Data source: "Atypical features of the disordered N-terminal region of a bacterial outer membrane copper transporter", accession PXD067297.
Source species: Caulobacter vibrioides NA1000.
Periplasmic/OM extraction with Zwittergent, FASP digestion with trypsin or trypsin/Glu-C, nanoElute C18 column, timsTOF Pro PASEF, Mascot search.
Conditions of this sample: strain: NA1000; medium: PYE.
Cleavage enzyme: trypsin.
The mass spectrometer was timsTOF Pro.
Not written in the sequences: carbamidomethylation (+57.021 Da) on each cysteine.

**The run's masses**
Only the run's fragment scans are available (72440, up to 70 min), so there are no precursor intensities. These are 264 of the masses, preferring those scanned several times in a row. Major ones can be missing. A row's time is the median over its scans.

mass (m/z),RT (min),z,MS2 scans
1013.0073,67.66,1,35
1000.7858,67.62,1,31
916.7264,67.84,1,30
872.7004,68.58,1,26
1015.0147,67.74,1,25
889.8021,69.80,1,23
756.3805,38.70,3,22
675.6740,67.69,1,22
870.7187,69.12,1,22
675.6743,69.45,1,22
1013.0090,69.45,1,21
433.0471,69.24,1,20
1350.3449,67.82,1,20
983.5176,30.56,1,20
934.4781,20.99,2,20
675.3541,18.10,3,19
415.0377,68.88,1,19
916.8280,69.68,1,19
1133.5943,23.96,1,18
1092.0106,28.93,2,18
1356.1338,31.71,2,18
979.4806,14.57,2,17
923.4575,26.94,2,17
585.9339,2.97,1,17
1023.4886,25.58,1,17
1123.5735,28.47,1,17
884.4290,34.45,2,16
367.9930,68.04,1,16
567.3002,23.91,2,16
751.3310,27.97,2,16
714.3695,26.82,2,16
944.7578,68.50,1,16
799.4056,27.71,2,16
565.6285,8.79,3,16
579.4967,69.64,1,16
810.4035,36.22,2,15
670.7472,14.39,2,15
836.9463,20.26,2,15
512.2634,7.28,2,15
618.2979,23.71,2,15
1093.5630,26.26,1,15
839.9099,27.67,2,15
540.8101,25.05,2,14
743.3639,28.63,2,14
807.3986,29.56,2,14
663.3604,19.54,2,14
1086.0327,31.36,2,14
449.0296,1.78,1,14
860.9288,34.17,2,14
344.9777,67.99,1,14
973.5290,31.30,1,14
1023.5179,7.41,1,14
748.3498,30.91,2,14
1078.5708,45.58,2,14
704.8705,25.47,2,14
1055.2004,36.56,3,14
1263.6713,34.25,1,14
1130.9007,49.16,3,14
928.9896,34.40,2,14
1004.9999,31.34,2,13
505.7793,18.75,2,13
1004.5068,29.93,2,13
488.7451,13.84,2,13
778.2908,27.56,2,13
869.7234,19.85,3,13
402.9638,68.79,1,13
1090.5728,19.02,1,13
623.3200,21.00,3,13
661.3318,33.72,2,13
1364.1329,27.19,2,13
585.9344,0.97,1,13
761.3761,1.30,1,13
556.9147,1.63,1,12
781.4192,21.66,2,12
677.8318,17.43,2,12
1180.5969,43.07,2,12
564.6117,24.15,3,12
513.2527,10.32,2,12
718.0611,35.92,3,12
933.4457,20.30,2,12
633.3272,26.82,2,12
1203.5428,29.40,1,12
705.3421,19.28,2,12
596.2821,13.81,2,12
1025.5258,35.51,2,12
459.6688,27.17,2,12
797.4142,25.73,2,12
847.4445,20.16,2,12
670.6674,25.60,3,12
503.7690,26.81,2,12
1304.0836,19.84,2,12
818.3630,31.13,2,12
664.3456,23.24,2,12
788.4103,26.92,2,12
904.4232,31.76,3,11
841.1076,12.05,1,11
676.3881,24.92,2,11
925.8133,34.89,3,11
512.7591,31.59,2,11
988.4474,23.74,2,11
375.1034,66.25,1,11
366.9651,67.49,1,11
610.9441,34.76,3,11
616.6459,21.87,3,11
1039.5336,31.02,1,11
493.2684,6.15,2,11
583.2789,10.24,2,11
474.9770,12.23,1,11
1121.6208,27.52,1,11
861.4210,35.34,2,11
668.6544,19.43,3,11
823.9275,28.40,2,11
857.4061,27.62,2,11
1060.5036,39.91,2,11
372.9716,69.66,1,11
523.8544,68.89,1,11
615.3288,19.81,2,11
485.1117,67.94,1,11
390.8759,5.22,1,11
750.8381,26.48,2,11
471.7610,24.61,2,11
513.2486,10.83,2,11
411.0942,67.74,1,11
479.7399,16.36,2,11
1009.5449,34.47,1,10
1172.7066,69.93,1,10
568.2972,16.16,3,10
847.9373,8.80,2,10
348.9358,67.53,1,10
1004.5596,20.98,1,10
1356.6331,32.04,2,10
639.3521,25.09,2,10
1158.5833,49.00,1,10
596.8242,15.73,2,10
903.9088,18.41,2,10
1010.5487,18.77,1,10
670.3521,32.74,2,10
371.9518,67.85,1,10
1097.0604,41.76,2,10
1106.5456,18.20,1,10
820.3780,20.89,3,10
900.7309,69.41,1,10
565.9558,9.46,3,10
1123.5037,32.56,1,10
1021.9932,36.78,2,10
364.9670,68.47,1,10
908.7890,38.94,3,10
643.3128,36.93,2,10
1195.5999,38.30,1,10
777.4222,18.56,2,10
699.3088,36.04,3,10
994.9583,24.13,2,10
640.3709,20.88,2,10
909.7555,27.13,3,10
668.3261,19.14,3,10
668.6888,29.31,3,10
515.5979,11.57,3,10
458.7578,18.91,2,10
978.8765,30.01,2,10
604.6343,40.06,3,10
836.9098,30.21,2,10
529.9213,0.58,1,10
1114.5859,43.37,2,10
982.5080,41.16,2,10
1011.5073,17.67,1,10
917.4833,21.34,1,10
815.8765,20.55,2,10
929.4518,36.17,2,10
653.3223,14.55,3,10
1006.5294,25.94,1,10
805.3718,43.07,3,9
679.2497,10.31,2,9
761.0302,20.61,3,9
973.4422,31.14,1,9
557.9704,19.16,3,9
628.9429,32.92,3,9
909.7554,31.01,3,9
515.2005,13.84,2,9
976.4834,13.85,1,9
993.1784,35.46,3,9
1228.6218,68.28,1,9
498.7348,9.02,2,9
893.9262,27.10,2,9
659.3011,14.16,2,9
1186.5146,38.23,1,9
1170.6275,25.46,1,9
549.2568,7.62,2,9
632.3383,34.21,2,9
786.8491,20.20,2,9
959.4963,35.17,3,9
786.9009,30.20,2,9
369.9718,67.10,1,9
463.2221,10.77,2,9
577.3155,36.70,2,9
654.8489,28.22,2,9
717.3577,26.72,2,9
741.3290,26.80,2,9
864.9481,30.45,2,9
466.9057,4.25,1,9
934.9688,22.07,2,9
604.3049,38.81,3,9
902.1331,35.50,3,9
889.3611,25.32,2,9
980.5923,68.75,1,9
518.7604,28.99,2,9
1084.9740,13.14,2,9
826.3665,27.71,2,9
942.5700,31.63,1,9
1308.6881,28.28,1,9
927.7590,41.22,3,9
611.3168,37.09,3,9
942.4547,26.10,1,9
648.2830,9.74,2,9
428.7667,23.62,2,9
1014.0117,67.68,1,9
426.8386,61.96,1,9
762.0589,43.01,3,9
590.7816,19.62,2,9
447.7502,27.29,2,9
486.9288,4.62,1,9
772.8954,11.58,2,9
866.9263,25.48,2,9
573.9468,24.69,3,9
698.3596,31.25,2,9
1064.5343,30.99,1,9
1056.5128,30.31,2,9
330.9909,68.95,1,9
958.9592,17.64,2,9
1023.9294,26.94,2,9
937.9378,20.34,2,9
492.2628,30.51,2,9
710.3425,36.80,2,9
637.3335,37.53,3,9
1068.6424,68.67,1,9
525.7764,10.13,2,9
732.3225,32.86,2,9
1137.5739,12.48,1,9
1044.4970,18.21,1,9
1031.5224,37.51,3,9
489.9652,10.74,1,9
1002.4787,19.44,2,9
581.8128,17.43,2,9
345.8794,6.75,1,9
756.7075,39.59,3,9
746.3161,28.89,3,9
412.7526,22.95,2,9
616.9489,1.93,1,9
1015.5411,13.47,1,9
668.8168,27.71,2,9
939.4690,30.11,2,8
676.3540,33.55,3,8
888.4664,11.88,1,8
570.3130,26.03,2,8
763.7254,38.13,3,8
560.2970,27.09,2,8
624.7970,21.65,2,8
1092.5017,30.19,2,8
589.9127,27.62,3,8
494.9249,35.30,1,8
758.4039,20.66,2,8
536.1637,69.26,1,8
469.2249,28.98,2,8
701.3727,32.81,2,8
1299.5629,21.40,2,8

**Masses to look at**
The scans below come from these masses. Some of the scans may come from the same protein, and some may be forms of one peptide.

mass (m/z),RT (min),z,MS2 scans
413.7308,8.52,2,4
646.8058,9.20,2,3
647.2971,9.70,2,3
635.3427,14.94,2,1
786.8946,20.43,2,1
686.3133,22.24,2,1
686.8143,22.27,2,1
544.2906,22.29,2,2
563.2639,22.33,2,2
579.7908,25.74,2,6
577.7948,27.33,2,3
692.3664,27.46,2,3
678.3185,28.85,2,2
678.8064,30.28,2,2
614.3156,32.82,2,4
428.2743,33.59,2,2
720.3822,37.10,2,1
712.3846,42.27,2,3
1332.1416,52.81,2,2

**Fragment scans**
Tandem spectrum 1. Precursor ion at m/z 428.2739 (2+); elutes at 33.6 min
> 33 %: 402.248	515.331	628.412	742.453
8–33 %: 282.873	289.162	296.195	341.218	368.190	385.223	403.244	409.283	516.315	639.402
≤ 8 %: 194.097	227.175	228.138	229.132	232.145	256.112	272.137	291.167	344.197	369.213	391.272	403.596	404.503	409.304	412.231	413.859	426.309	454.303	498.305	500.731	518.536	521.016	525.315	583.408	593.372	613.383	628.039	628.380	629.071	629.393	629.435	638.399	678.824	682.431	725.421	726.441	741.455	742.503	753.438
Suggested sequence: LNLILGGR (99%)
Protein: TonB dependent receptor (CCNA_02743, A0A0H3C9W4)
Marked peaks:
m/z 628.412: y6
m/z 402.248: y4
m/z 515.331: y5
m/z 742.453: y7
m/z 289.162: y3
m/z 341.218: b3
m/z 385.223: y4-NH3
m/z 498.305: y5-NH3
m/z 454.303: b4
m/z 228.138: b2
m/z 272.137: y3-NH3
m/z 227.175: int. LI
m/z 426.309: a4
m/z 725.421: y7-NH3

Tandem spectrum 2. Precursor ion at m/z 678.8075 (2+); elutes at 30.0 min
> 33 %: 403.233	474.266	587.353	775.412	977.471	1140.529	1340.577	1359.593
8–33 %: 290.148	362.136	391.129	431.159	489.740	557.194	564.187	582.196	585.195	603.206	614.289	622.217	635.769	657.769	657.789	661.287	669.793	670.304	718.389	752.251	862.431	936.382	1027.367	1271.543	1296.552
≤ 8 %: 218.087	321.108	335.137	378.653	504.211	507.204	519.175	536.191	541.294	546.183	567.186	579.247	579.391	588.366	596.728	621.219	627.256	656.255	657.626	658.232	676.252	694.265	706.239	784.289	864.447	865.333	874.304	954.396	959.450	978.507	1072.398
Suggested sequence: ESYN(deam)SGMIALDR (99%)
Protein: TonB dependent receptor (CCNA_02743, A0A0H3C9W4)
Marked peaks:
m/z 775.412: y7
m/z 977.471: y9
m/z 474.266: y4
m/z 1140.529: y10
m/z 587.353: y5
m/z 403.233: y3
m/z 669.793: parent-H2O^2
m/z 718.389: y6
m/z 862.431: y8
m/z 752.251: b7-H2O
m/z 582.196: b5
m/z 614.289: y11^2
m/z 290.148: y2
m/z 391.129: int. N(deam)SGM
m/z 362.136: b3-H2O
m/z 564.187: b5-H2O
m/z 936.382: b9-H2O
m/z 670.304: parent-NH3^2
m/z 621.219: b6-H2O
m/z 865.333: b8-H2O
m/z 954.396: b9
m/z 959.450: y9-H2O

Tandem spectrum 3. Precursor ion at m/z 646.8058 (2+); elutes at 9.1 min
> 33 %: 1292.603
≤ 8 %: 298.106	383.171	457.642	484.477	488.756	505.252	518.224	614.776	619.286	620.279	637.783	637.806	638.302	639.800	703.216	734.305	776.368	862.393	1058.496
Suggested sequence: DTTLKDTDGNGR (90%)
Protein: TonB dependent receptor (CCNA_02743, A0A0H3C9W4)
Marked peaks:
m/z 1292.603: parent
m/z 734.305: y7
m/z 638.302: parent-NH3^2
m/z 518.224: y5
m/z 862.393: y8
m/z 637.806: parent-H2O^2
m/z 619.286: y6

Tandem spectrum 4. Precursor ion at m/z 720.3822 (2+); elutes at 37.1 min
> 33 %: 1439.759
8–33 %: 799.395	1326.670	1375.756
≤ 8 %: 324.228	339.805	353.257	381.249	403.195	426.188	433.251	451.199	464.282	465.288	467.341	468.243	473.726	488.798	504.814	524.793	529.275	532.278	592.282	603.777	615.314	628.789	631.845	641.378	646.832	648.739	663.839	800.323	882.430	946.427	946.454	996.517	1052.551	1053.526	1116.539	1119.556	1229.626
Suggested sequence: LPIGLM(ox)PYASYAK (99%)
Protein: TonB dependent receptor (CCNA_02743, A0A0H3C9W4)
Marked peaks:
m/z 1439.759: parent
m/z 1326.670: y12
m/z 799.395: y7
m/z 663.839: y12^2
m/z 1229.626: y11
m/z 641.378: b6
m/z 946.427: y8
m/z 1116.539: y10
m/z 468.243: y4
m/z 631.845: y12-CH4SO^2
m/z 381.249: b4
m/z 615.314: y11^2
m/z 882.430: y8-CH4SO
m/z 324.228: b3
m/z 473.726: y8^2

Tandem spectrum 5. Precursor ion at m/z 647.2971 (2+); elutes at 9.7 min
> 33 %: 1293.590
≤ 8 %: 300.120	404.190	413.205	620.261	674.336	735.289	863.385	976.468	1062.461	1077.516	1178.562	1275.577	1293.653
Against scan 3, the neutral mass is about 0.98 Da heavier. Shifted by that mass: that scan's y6 to 620.261, y7 to 735.289, y8 to 863.385.
Suggested sequence: DTTLKDTDGN(deam)GR (95%)
Protein: TonB dependent receptor (CCNA_02743, A0A0H3C9W4)
Marked peaks:
m/z 1293.590: parent
m/z 735.289: y7
m/z 863.385: y8
m/z 1178.562: y11
m/z 976.468: y9
m/z 1077.516: y10
m/z 620.261: y6
m/z 300.120: b3-H2O
m/z 1062.461: b10
m/z 404.190: y4
m/z 674.336: b6
m/z 413.205: b4-H2O

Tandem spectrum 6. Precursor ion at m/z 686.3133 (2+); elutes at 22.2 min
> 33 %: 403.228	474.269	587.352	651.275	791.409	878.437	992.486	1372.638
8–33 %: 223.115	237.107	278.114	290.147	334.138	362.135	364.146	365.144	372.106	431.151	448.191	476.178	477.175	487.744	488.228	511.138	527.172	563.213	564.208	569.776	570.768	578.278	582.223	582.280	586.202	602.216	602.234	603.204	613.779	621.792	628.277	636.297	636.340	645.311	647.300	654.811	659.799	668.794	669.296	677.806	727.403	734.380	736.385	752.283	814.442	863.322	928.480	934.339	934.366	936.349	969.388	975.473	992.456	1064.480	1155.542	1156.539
Against scan 2, this peptide measures about 15.01 Da heavier. Shared peaks include scan 2's y2, y3, y4 and y5. Shifted by that mass, divided by the ion's charge: scan 2's b9 to 969.388, y9 to 992.486, y10 to 1155.542, y11^2 to 621.792.
Suggested sequence: ESYNSGM(ox)IALDR (99%)
Protein: TonB dependent receptor (CCNA_02743, A0A0H3C9W4)
Marked peaks:
m/z 791.409: y7
m/z 878.437: y8
m/z 474.269: y4
m/z 992.486: y9
m/z 587.352: y5
m/z 403.228: y3
m/z 578.278: y10^2
m/z 734.380: y6
m/z 621.792: y11^2
m/z 290.147: y2
m/z 928.480: y9-CH4SO
m/z 278.114: int. YN
m/z 487.744: y9-H2O^2
m/z 365.144: int. SYN
m/z 362.135: b3-H2O
m/z 488.228: y9-NH3^2
m/z 476.178: b4-H2O
m/z 969.388: b9
m/z 563.213: b5-H2O
m/z 975.473: y9-NH3
m/z 814.442: y8-CH4SO
m/z 1155.542: y10
m/z 677.806: parent-NH3^2
m/z 1064.480: b10-H2O

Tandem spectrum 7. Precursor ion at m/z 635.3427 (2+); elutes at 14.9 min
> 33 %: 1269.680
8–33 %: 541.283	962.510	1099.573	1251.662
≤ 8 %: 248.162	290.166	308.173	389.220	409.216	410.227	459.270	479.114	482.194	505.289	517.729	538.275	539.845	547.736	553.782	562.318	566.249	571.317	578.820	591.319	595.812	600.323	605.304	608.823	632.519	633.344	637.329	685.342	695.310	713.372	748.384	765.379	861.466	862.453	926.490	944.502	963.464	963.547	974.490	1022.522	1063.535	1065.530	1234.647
Suggested sequence: AVHTLDAGVGTTK (99%)
Protein: TonB dependent receptor (CCNA_02743, A0A0H3C9W4)
Marked peaks:
m/z 1269.680: parent
m/z 1099.573: y11
m/z 962.510: y10
m/z 541.283: y11-H2O^2
m/z 308.173: b3
m/z 637.329: b6
m/z 861.466: y9
m/z 748.384: y8
m/z 505.289: y5
m/z 591.319: y12-NH3^2
m/z 409.216: b4
m/z 765.379: b8
m/z 248.162: y2
m/z 944.502: y10-H2O
m/z 1022.522: b11
m/z 633.344: y7
m/z 290.166: b3-H2O
m/z 562.318: y6

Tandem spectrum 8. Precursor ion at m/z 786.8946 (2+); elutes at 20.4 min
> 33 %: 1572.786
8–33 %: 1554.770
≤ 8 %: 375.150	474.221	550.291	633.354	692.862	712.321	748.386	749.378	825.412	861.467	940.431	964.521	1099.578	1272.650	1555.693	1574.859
Against scan 7, the neutral mass is about 303.10 Da heavier. Recurring here: that scan's y7, y8, y9 and y11. Shifted by that mass: that scan's b4 to 712.321 (b7 here), b6 to 940.431 (b9 here).
Suggested sequence: STDAVHTLDAGVGTTK (90%)
Protein: TonB dependent receptor (CCNA_02743, A0A0H3C9W4)
Marked peaks:
m/z 1572.786: parent
m/z 1099.578: y11
m/z 692.862: y14^2
m/z 550.291: y11^2
m/z 940.431: b9
m/z 633.354: y7
m/z 712.321: b7
m/z 861.467: y9
m/z 748.386: y8
m/z 474.221: b5
m/z 825.412: b8
m/z 375.150: b4

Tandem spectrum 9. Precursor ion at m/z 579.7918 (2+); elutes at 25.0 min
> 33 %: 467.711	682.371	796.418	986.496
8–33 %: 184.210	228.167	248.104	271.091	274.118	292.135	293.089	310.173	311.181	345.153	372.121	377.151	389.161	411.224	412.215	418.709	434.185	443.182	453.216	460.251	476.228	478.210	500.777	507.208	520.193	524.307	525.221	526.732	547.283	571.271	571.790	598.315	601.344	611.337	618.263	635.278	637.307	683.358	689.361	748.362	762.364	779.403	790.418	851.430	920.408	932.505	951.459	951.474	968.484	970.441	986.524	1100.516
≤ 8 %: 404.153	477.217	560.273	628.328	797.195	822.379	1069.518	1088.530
Suggested sequence: ATW(kyn)NASLTYK (90%)
Protein: TonB dependent receptor (CCNA_02743, A0A0H3C9W4)
Marked peaks:
m/z 682.371: y6
m/z 986.496: y8
m/z 796.418: y7
m/z 411.224: y3
m/z 611.337: y5
m/z 571.271: parent-NH3^2
m/z 345.153: b3-H2O
m/z 524.307: y4
m/z 310.173: y2
m/z 748.362: b7
m/z 779.403: y7-NH3
m/z 968.484: y8-H2O
m/z 635.278: b6
m/z 1069.518: y9-H2O
m/z 477.217: b4

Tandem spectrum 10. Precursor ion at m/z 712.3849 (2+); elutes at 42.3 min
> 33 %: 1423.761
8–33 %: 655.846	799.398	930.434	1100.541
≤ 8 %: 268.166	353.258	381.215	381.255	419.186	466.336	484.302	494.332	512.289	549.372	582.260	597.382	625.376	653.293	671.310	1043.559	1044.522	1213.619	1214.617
Against scan 4, this peptide measures about 15.99 Da lighter. Recurring here: that scan's b4 and y7. Shifted by that mass, divided by the ion's charge: that scan's b6 to 625.376, y8 to 930.434, y10 to 1100.541, y11 to 1213.619, y12^2 to 655.846.
Suggested sequence: LPIGLMPYASYAK (99%)
Protein: TonB dependent receptor (CCNA_02743, A0A0H3C9W4)
Marked peaks:
m/z 1423.761: parent
m/z 799.398: y7
m/z 655.846: y12^2
m/z 1100.541: y10
m/z 930.434: y8
m/z 625.376: b6
m/z 494.332: b5
m/z 466.336: a5
m/z 512.289: int. PIGLM
m/z 381.255: b4
m/z 597.382: a6
m/z 381.215: y3
m/z 1213.619: y11
m/z 1043.559: b10
m/z 653.293: int. PYASYA
m/z 268.166: int. PIG
m/z 582.260: int. PYASY

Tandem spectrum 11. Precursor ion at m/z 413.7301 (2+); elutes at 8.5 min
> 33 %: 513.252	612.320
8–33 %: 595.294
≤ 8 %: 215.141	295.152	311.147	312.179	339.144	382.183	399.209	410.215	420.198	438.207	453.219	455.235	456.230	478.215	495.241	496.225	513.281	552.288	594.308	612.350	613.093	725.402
Suggested sequence: TLVGGSHR (99%)
Protein: TonB dependent receptor (CCNA_02743, A0A0H3C9W4)
Marked peaks:
m/z 612.320: y6
m/z 513.252: y5
m/z 595.294: y6-NH3
m/z 456.230: y4
m/z 496.225: y5-NH3
m/z 725.402: y7
m/z 295.152: y2-NH3
m/z 399.209: y3
m/z 339.144: int. GGSH
m/z 594.308: y6-H2O
m/z 312.179: y2
m/z 495.241: y5-H2O
m/z 215.141: b2
m/z 382.183: y3-NH3

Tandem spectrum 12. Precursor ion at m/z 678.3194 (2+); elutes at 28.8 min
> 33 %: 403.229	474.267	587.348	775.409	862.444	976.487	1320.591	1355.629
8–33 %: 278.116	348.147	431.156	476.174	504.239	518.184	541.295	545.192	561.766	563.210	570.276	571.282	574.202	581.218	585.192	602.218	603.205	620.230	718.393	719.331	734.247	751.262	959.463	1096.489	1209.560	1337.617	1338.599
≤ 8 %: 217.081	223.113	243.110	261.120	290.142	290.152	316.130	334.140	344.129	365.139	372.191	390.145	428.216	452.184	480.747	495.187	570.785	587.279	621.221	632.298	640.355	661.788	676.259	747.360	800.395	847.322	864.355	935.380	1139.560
Against scan 2, this peptide measures about 0.98 Da lighter. The peaks in common include that scan's y2, y3, y4, y5, y6, y7 and y8. Shifted by that mass: scan 2's b5 to 581.218, y9 to 976.487, y10 to 1139.560.
Suggested sequence: ESYNSGMIALDR (99%)
Protein: TonB dependent receptor (CCNA_02743, A0A0H3C9W4)
Marked peaks:
m/z 775.409: y7
m/z 474.267: y4
m/z 862.444: y8
m/z 587.348: y5
m/z 976.487: y9
m/z 403.229: y3
m/z 1355.629: parent
m/z 959.463: y9-NH3
m/z 718.393: y6
m/z 620.230: b6-H2O
m/z 563.210: b5-H2O
m/z 581.218: b5
m/z 751.262: b7-H2O
m/z 561.766: y10-NH3^2
m/z 476.174: b4-H2O
m/z 1209.560: y11-NH3
m/z 570.276: y10^2
m/z 217.081: b2
m/z 290.142: y2
m/z 390.145: int. NSGM
m/z 864.355: b8-H2O
m/z 1139.560: y10
m/z 935.380: b9-H2O
m/z 621.221: b6-NH3

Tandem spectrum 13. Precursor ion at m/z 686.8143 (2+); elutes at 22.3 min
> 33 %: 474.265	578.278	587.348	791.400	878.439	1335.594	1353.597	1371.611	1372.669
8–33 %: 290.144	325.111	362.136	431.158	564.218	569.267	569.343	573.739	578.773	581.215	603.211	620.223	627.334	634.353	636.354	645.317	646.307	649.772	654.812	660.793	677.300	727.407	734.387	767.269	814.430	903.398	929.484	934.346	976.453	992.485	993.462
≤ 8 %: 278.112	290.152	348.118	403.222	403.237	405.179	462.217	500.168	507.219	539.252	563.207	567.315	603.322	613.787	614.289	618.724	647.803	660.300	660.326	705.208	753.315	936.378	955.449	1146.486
Suggested sequence: ESYNSGM(ox)IALDR isolated at M+1 (99%)
Protein: TonB dependent receptor (CCNA_02743, A0A0H3C9W4)
Marked peaks:
m/z 878.439: y8
m/z 1371.611: parent
m/z 587.348: y5
m/z 474.265: y4
m/z 791.400: y7
m/z 578.278: y10^2
m/z 992.485: y9
m/z 677.300: parent-H2O^2
m/z 290.144: y2
m/z 581.215: b5
m/z 362.136: b3-H2O
m/z 734.387: y6
m/z 727.407: y7-CH4SO
m/z 767.269: b7-H2O
m/z 620.223: b6-H2O
m/z 569.343: y5-H2O
m/z 569.267: y10-H2O^2
m/z 278.112: int. YN
m/z 403.237: y3
m/z 405.179: int. SGM(ox)I
m/z 563.207: b5-H2O

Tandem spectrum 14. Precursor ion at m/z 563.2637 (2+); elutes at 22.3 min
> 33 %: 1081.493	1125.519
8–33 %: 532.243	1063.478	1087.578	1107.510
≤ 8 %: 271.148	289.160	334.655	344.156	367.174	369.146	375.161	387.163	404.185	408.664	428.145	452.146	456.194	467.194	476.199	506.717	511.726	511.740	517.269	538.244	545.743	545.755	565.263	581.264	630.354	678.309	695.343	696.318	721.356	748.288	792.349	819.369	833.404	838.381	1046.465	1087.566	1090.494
Suggested sequence: LTQDLIDNR plus a calcium ion in place of two protons (+37.947 Da), site not determined (40%)
Protein: TonB dependent receptor (CCNA_02743, A0A0H3C9W4), if the peptide is right
Marked peaks:
m/z 506.717: y8^2
m/z 630.354: y5
m/z 517.269: y4
m/z 387.163: y3-NH3
m/z 404.185: y3
m/z 289.160: y2
m/z 271.148: y2-H2O
m/z 456.194: y7^2

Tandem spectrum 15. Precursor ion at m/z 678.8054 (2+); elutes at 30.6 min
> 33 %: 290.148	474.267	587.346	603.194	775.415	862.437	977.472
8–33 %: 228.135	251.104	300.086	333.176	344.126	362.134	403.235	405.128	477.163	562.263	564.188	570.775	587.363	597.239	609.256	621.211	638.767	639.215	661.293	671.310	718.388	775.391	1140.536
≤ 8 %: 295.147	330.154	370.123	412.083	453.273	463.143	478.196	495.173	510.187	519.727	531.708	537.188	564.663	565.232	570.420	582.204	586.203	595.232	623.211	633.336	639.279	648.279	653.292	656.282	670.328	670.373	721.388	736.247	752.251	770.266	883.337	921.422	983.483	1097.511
Same precursor as scan 2. Shared peaks include that scan's y3, y4, y5, y6, y7, y8, y9 and y10.
Suggested sequence: ESYN(deam)SGMIALDR (99%)
Protein: TonB dependent receptor (CCNA_02743, A0A0H3C9W4)
Marked peaks:
m/z 474.267: y4
m/z 775.415: y7
m/z 862.437: y8
m/z 977.472: y9
m/z 587.346: y5
m/z 290.148: y2
m/z 718.388: y6
m/z 570.775: y10^2
m/z 403.235: y3
m/z 1140.536: y10
m/z 621.211: b6-H2O
m/z 562.263: y10-NH3^2
m/z 477.163: b4-H2O
m/z 564.188: b5-H2O
m/z 639.215: b6
m/z 251.104: int. SY
m/z 362.134: b3-H2O
m/z 582.204: b5
m/z 752.251: b7-H2O
m/z 495.173: b4
m/z 770.266: b7
m/z 883.337: b8

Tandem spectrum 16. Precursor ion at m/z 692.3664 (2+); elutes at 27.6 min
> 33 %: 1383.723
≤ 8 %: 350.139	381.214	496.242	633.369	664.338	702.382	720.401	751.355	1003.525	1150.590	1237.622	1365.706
Suggested sequence: RTVYISPADFSK (99%)
Protein: TonB dependent receptor (CCNA_02743, A0A0H3C9W4)
Marked peaks:
m/z 1383.723: parent
m/z 1003.525: b9
m/z 720.401: b6
m/z 381.214: y3
m/z 633.369: b5
m/z 496.242: y4
m/z 702.382: b6-H2O
m/z 664.338: y6
m/z 1237.622: b11
m/z 751.355: y7
m/z 1150.590: b10

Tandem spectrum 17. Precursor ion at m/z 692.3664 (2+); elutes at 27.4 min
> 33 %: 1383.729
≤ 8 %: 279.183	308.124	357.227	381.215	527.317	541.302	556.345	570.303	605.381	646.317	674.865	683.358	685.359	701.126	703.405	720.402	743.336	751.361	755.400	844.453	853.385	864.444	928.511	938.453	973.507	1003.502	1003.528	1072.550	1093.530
The same precursor as scan 16 and at about the same time. The peaks in common include that scan's b6, b9, y3 and y7.
Suggested sequence: RTVYISPADFSK (90%)
Protein: TonB dependent receptor (CCNA_02743, A0A0H3C9W4)
Marked peaks:
m/z 1383.729: parent
m/z 720.402: b6
m/z 683.358: parent-H2O^2
m/z 1003.528: b9
m/z 864.444: y8
m/z 646.317: y6-H2O
m/z 751.361: y7
m/z 381.215: y3
m/z 357.227: b3

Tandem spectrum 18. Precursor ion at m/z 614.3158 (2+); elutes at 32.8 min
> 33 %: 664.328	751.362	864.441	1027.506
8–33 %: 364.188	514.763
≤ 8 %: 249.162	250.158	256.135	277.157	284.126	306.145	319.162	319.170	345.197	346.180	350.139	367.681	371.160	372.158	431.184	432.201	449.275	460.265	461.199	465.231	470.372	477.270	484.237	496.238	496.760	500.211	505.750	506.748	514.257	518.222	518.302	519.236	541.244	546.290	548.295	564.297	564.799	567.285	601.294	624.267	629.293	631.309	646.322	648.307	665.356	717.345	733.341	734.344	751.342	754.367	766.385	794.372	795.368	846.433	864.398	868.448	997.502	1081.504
Relative to scan 16, the neutral mass is about 156.10 Da lighter. The peaks in common include scan 16's y4, y6 and y7. Moved by the same mass: scan 16's b5 to 477.270 (b4 here), b6 to 564.297 (b5 here), b11 to 1081.504 (b10 here).
Suggested sequence: TVYISPADFSK (99%)
Protein: TonB dependent receptor (CCNA_02743, A0A0H3C9W4)
Marked peaks:
m/z 751.362: y7
m/z 1027.506: y9
m/z 664.328: y6
m/z 864.441: y8
m/z 364.188: b3
m/z 514.763: y9^2 13C
m/z 514.257: y9^2
m/z 496.238: y4
m/z 477.270: b4
m/z 734.344: y7-NH3
m/z 546.290: b5-H2O
m/z 846.433: y8-H2O
m/z 646.322: y6-H2O
m/z 449.275: a4
m/z 284.126: int. PAD
m/z 505.750: y9-NH3^2
m/z 518.222: int. PADFS
m/z 564.297: b5
m/z 1081.504: b10
m/z 346.180: b3-H2O
m/z 567.285: y5
m/z 733.341: y7-H2O

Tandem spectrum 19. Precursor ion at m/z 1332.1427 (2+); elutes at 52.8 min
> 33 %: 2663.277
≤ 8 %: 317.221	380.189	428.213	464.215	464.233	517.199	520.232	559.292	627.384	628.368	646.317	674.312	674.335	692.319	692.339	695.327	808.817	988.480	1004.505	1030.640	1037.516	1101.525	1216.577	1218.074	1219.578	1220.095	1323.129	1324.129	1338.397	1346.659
Suggested sequence: DISFGATPTDIIDSPFDDEPGGVGLK (60%)
Protein: TonB dependent receptor (CCNA_02743, A0A0H3C9W4), if the peptide is right
Marked peaks:
m/z 2663.277: parent
m/z 692.319: b7
m/z 627.384: y7
m/z 317.221: y3
m/z 674.312: b7-H2O
m/z 520.232: b5
m/z 1218.074: y24^2
m/z 1346.659: b13
m/z 1323.129: parent-H2O^2

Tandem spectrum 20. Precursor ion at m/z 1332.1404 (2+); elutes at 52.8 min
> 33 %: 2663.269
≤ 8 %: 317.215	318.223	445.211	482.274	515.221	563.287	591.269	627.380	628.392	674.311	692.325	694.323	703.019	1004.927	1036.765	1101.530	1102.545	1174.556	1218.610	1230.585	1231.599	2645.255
Suggested sequence: DISFGATPTDIIDSPFDDEPGGVGLK (90%)
Protein: TonB dependent receptor (CCNA_02743, A0A0H3C9W4)
Marked peaks:
m/z 692.325: b7
m/z 674.311: b7-H2O
m/z 1174.556: y23^2
m/z 627.380: y7
m/z 1231.599: b12
m/z 591.269: b6
m/z 1230.585: y12
m/z 317.215: y3
m/z 445.211: b4-H2O

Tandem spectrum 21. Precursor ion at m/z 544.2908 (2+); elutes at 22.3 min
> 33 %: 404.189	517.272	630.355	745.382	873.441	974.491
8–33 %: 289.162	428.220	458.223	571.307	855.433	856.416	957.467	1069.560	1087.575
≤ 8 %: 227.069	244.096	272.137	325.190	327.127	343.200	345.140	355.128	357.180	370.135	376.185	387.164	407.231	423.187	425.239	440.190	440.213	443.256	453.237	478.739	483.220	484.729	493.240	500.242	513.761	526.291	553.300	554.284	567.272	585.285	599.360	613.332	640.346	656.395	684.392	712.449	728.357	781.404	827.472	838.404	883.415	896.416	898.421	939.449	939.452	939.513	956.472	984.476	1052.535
Suggested sequence: LTQDLIDNR (99%)
Protein: TonB dependent receptor (CCNA_02743, A0A0H3C9W4)
Marked peaks:
m/z 745.382: y6
m/z 873.441: y7
m/z 517.272: y4
m/z 630.355: y5
m/z 974.491: y8
m/z 404.189: y3
m/z 855.433: y7-H2O
m/z 289.162: y2
m/z 428.220: y7-H2O^2
m/z 856.416: y7-NH3
m/z 458.223: b4
m/z 1087.575: parent
m/z 957.467: y8-NH3
m/z 571.307: b5
m/z 345.140: int. TQD
m/z 956.472: y8-H2O
m/z 325.190: b3-H2O
m/z 553.300: b5-H2O
m/z 440.213: b4-H2O
m/z 478.739: y8-H2O^2
m/z 387.164: y3-NH3
m/z 272.137: y2-NH3
m/z 728.357: y6-NH3
m/z 554.284: b5-NH3
m/z 343.200: b3
m/z 613.332: y5-NH3
m/z 781.404: b7-H2O
m/z 656.395: a6
m/z 684.392: b6
m/z 500.242: y4-NH3
m/z 327.127: int. TQD-H2O
Probable second peptide in the scan: FIDIGKPAAR, 2+, precursor 544.31. Ions: b3 376.185, y6 599.360, y7 712.449, y8 827.472

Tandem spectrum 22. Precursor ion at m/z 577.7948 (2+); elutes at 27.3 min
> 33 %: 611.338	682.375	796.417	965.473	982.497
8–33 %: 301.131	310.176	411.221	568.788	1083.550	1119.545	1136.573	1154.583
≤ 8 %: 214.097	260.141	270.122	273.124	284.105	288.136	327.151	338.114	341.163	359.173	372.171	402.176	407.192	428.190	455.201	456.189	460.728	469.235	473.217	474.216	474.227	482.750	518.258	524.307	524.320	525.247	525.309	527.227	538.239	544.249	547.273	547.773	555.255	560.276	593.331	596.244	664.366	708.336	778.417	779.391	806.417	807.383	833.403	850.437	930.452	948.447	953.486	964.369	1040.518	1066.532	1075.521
Against scan 9, this peptide measures about 3.99 Da lighter. The peaks in common include that scan's y2, y3, y4, y5, y6 and y7. Moved by the same mass: that scan's b4 to 473.217, y8 to 982.497.
Suggested sequence: ATWNASLTYK (99%)
Protein: TonB dependent receptor (CCNA_02743, A0A0H3C9W4)
Marked peaks:
m/z 982.497: y8
m/z 796.417: y7
m/z 965.473: y8-NH3
m/z 682.375: y6
m/z 611.338: y5
m/z 1083.550: y9
m/z 310.176: y2
m/z 1154.583: parent
m/z 411.221: y3
m/z 301.131: int. WN
m/z 568.788: parent-H2O^2
m/z 779.391: y7-NH3
m/z 288.136: int. TW
m/z 341.163: b3-H2O
m/z 544.249: b5
m/z 527.227: b5-NH3
m/z 455.201: b4-H2O
m/z 456.189: b4-NH3
m/z 402.176: int. TWN
m/z 524.307: y4
m/z 593.331: y5-H2O
m/z 359.173: b3
m/z 270.122: int. TW-H2O
m/z 664.366: y6-H2O
m/z 473.217: b4
m/z 482.750: y8-H2O^2

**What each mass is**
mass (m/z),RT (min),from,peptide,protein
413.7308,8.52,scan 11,TLVGGSHR,TonB dependent receptor (A0A0H3C9W4)
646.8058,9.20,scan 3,DTTLKDTDGNGR,TonB dependent receptor (A0A0H3C9W4)
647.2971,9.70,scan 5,DTTLKDTDGN(deam)GR,TonB dependent receptor (A0A0H3C9W4)
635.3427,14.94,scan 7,AVHTLDAGVGTTK,TonB dependent receptor (A0A0H3C9W4)
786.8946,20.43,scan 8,STDAVHTLDAGVGTTK,TonB dependent receptor (A0A0H3C9W4)
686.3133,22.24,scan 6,ESYNSGM(ox)IALDR,TonB dependent receptor (A0A0H3C9W4)
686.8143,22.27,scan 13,ESYNSGM(ox)IALDR isolated at M+1,TonB dependent receptor (A0A0H3C9W4)
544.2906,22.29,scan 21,LTQDLIDNR,TonB dependent receptor (A0A0H3C9W4)
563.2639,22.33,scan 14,LTQDLIDNR with a calcium ion in place of two protons (+37.947 Da) (unlocalised) (only a guess),"TonB dependent receptor (A0A0H3C9W4), if the peptide is right"
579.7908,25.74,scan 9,ATW(kyn)NASLTYK,TonB dependent receptor (A0A0H3C9W4)
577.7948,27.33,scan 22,ATWNASLTYK,TonB dependent receptor (A0A0H3C9W4)
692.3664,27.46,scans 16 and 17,RTVYISPADFSK,TonB dependent receptor (A0A0H3C9W4)
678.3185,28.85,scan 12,ESYNSGMIALDR,TonB dependent receptor (A0A0H3C9W4)
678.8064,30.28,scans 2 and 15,ESYN(deam)SGMIALDR,TonB dependent receptor (A0A0H3C9W4)
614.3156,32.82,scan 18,TVYISPADFSK,TonB dependent receptor (A0A0H3C9W4)
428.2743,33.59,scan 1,LNLILGGR,TonB dependent receptor (A0A0H3C9W4)
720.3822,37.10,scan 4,LPIGLM(ox)PYASYAK,TonB dependent receptor (A0A0H3C9W4)
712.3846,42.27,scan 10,LPIGLMPYASYAK,TonB dependent receptor (A0A0H3C9W4)
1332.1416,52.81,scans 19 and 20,DISFGATPTDIIDSPFDDEPGGVGLK,TonB dependent receptor (A0A0H3C9W4)

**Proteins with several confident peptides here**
- Scans 1, 2, 3, 4, 5, 6, 7, 8, 9, 10, 11, 12, 13, 15, 16, 17, 18, 20, 21 and 22: 12 peptides of TonB dependent receptor (CCNA_02743, A0A0H3C9W4). These scans cover residues 271-279, 286-297, 321-336, 340-351, 418-425, 433-444, 446-471, 496-503 and 532-554 of its 802 residues. Scans 14 and 19 may belong here too.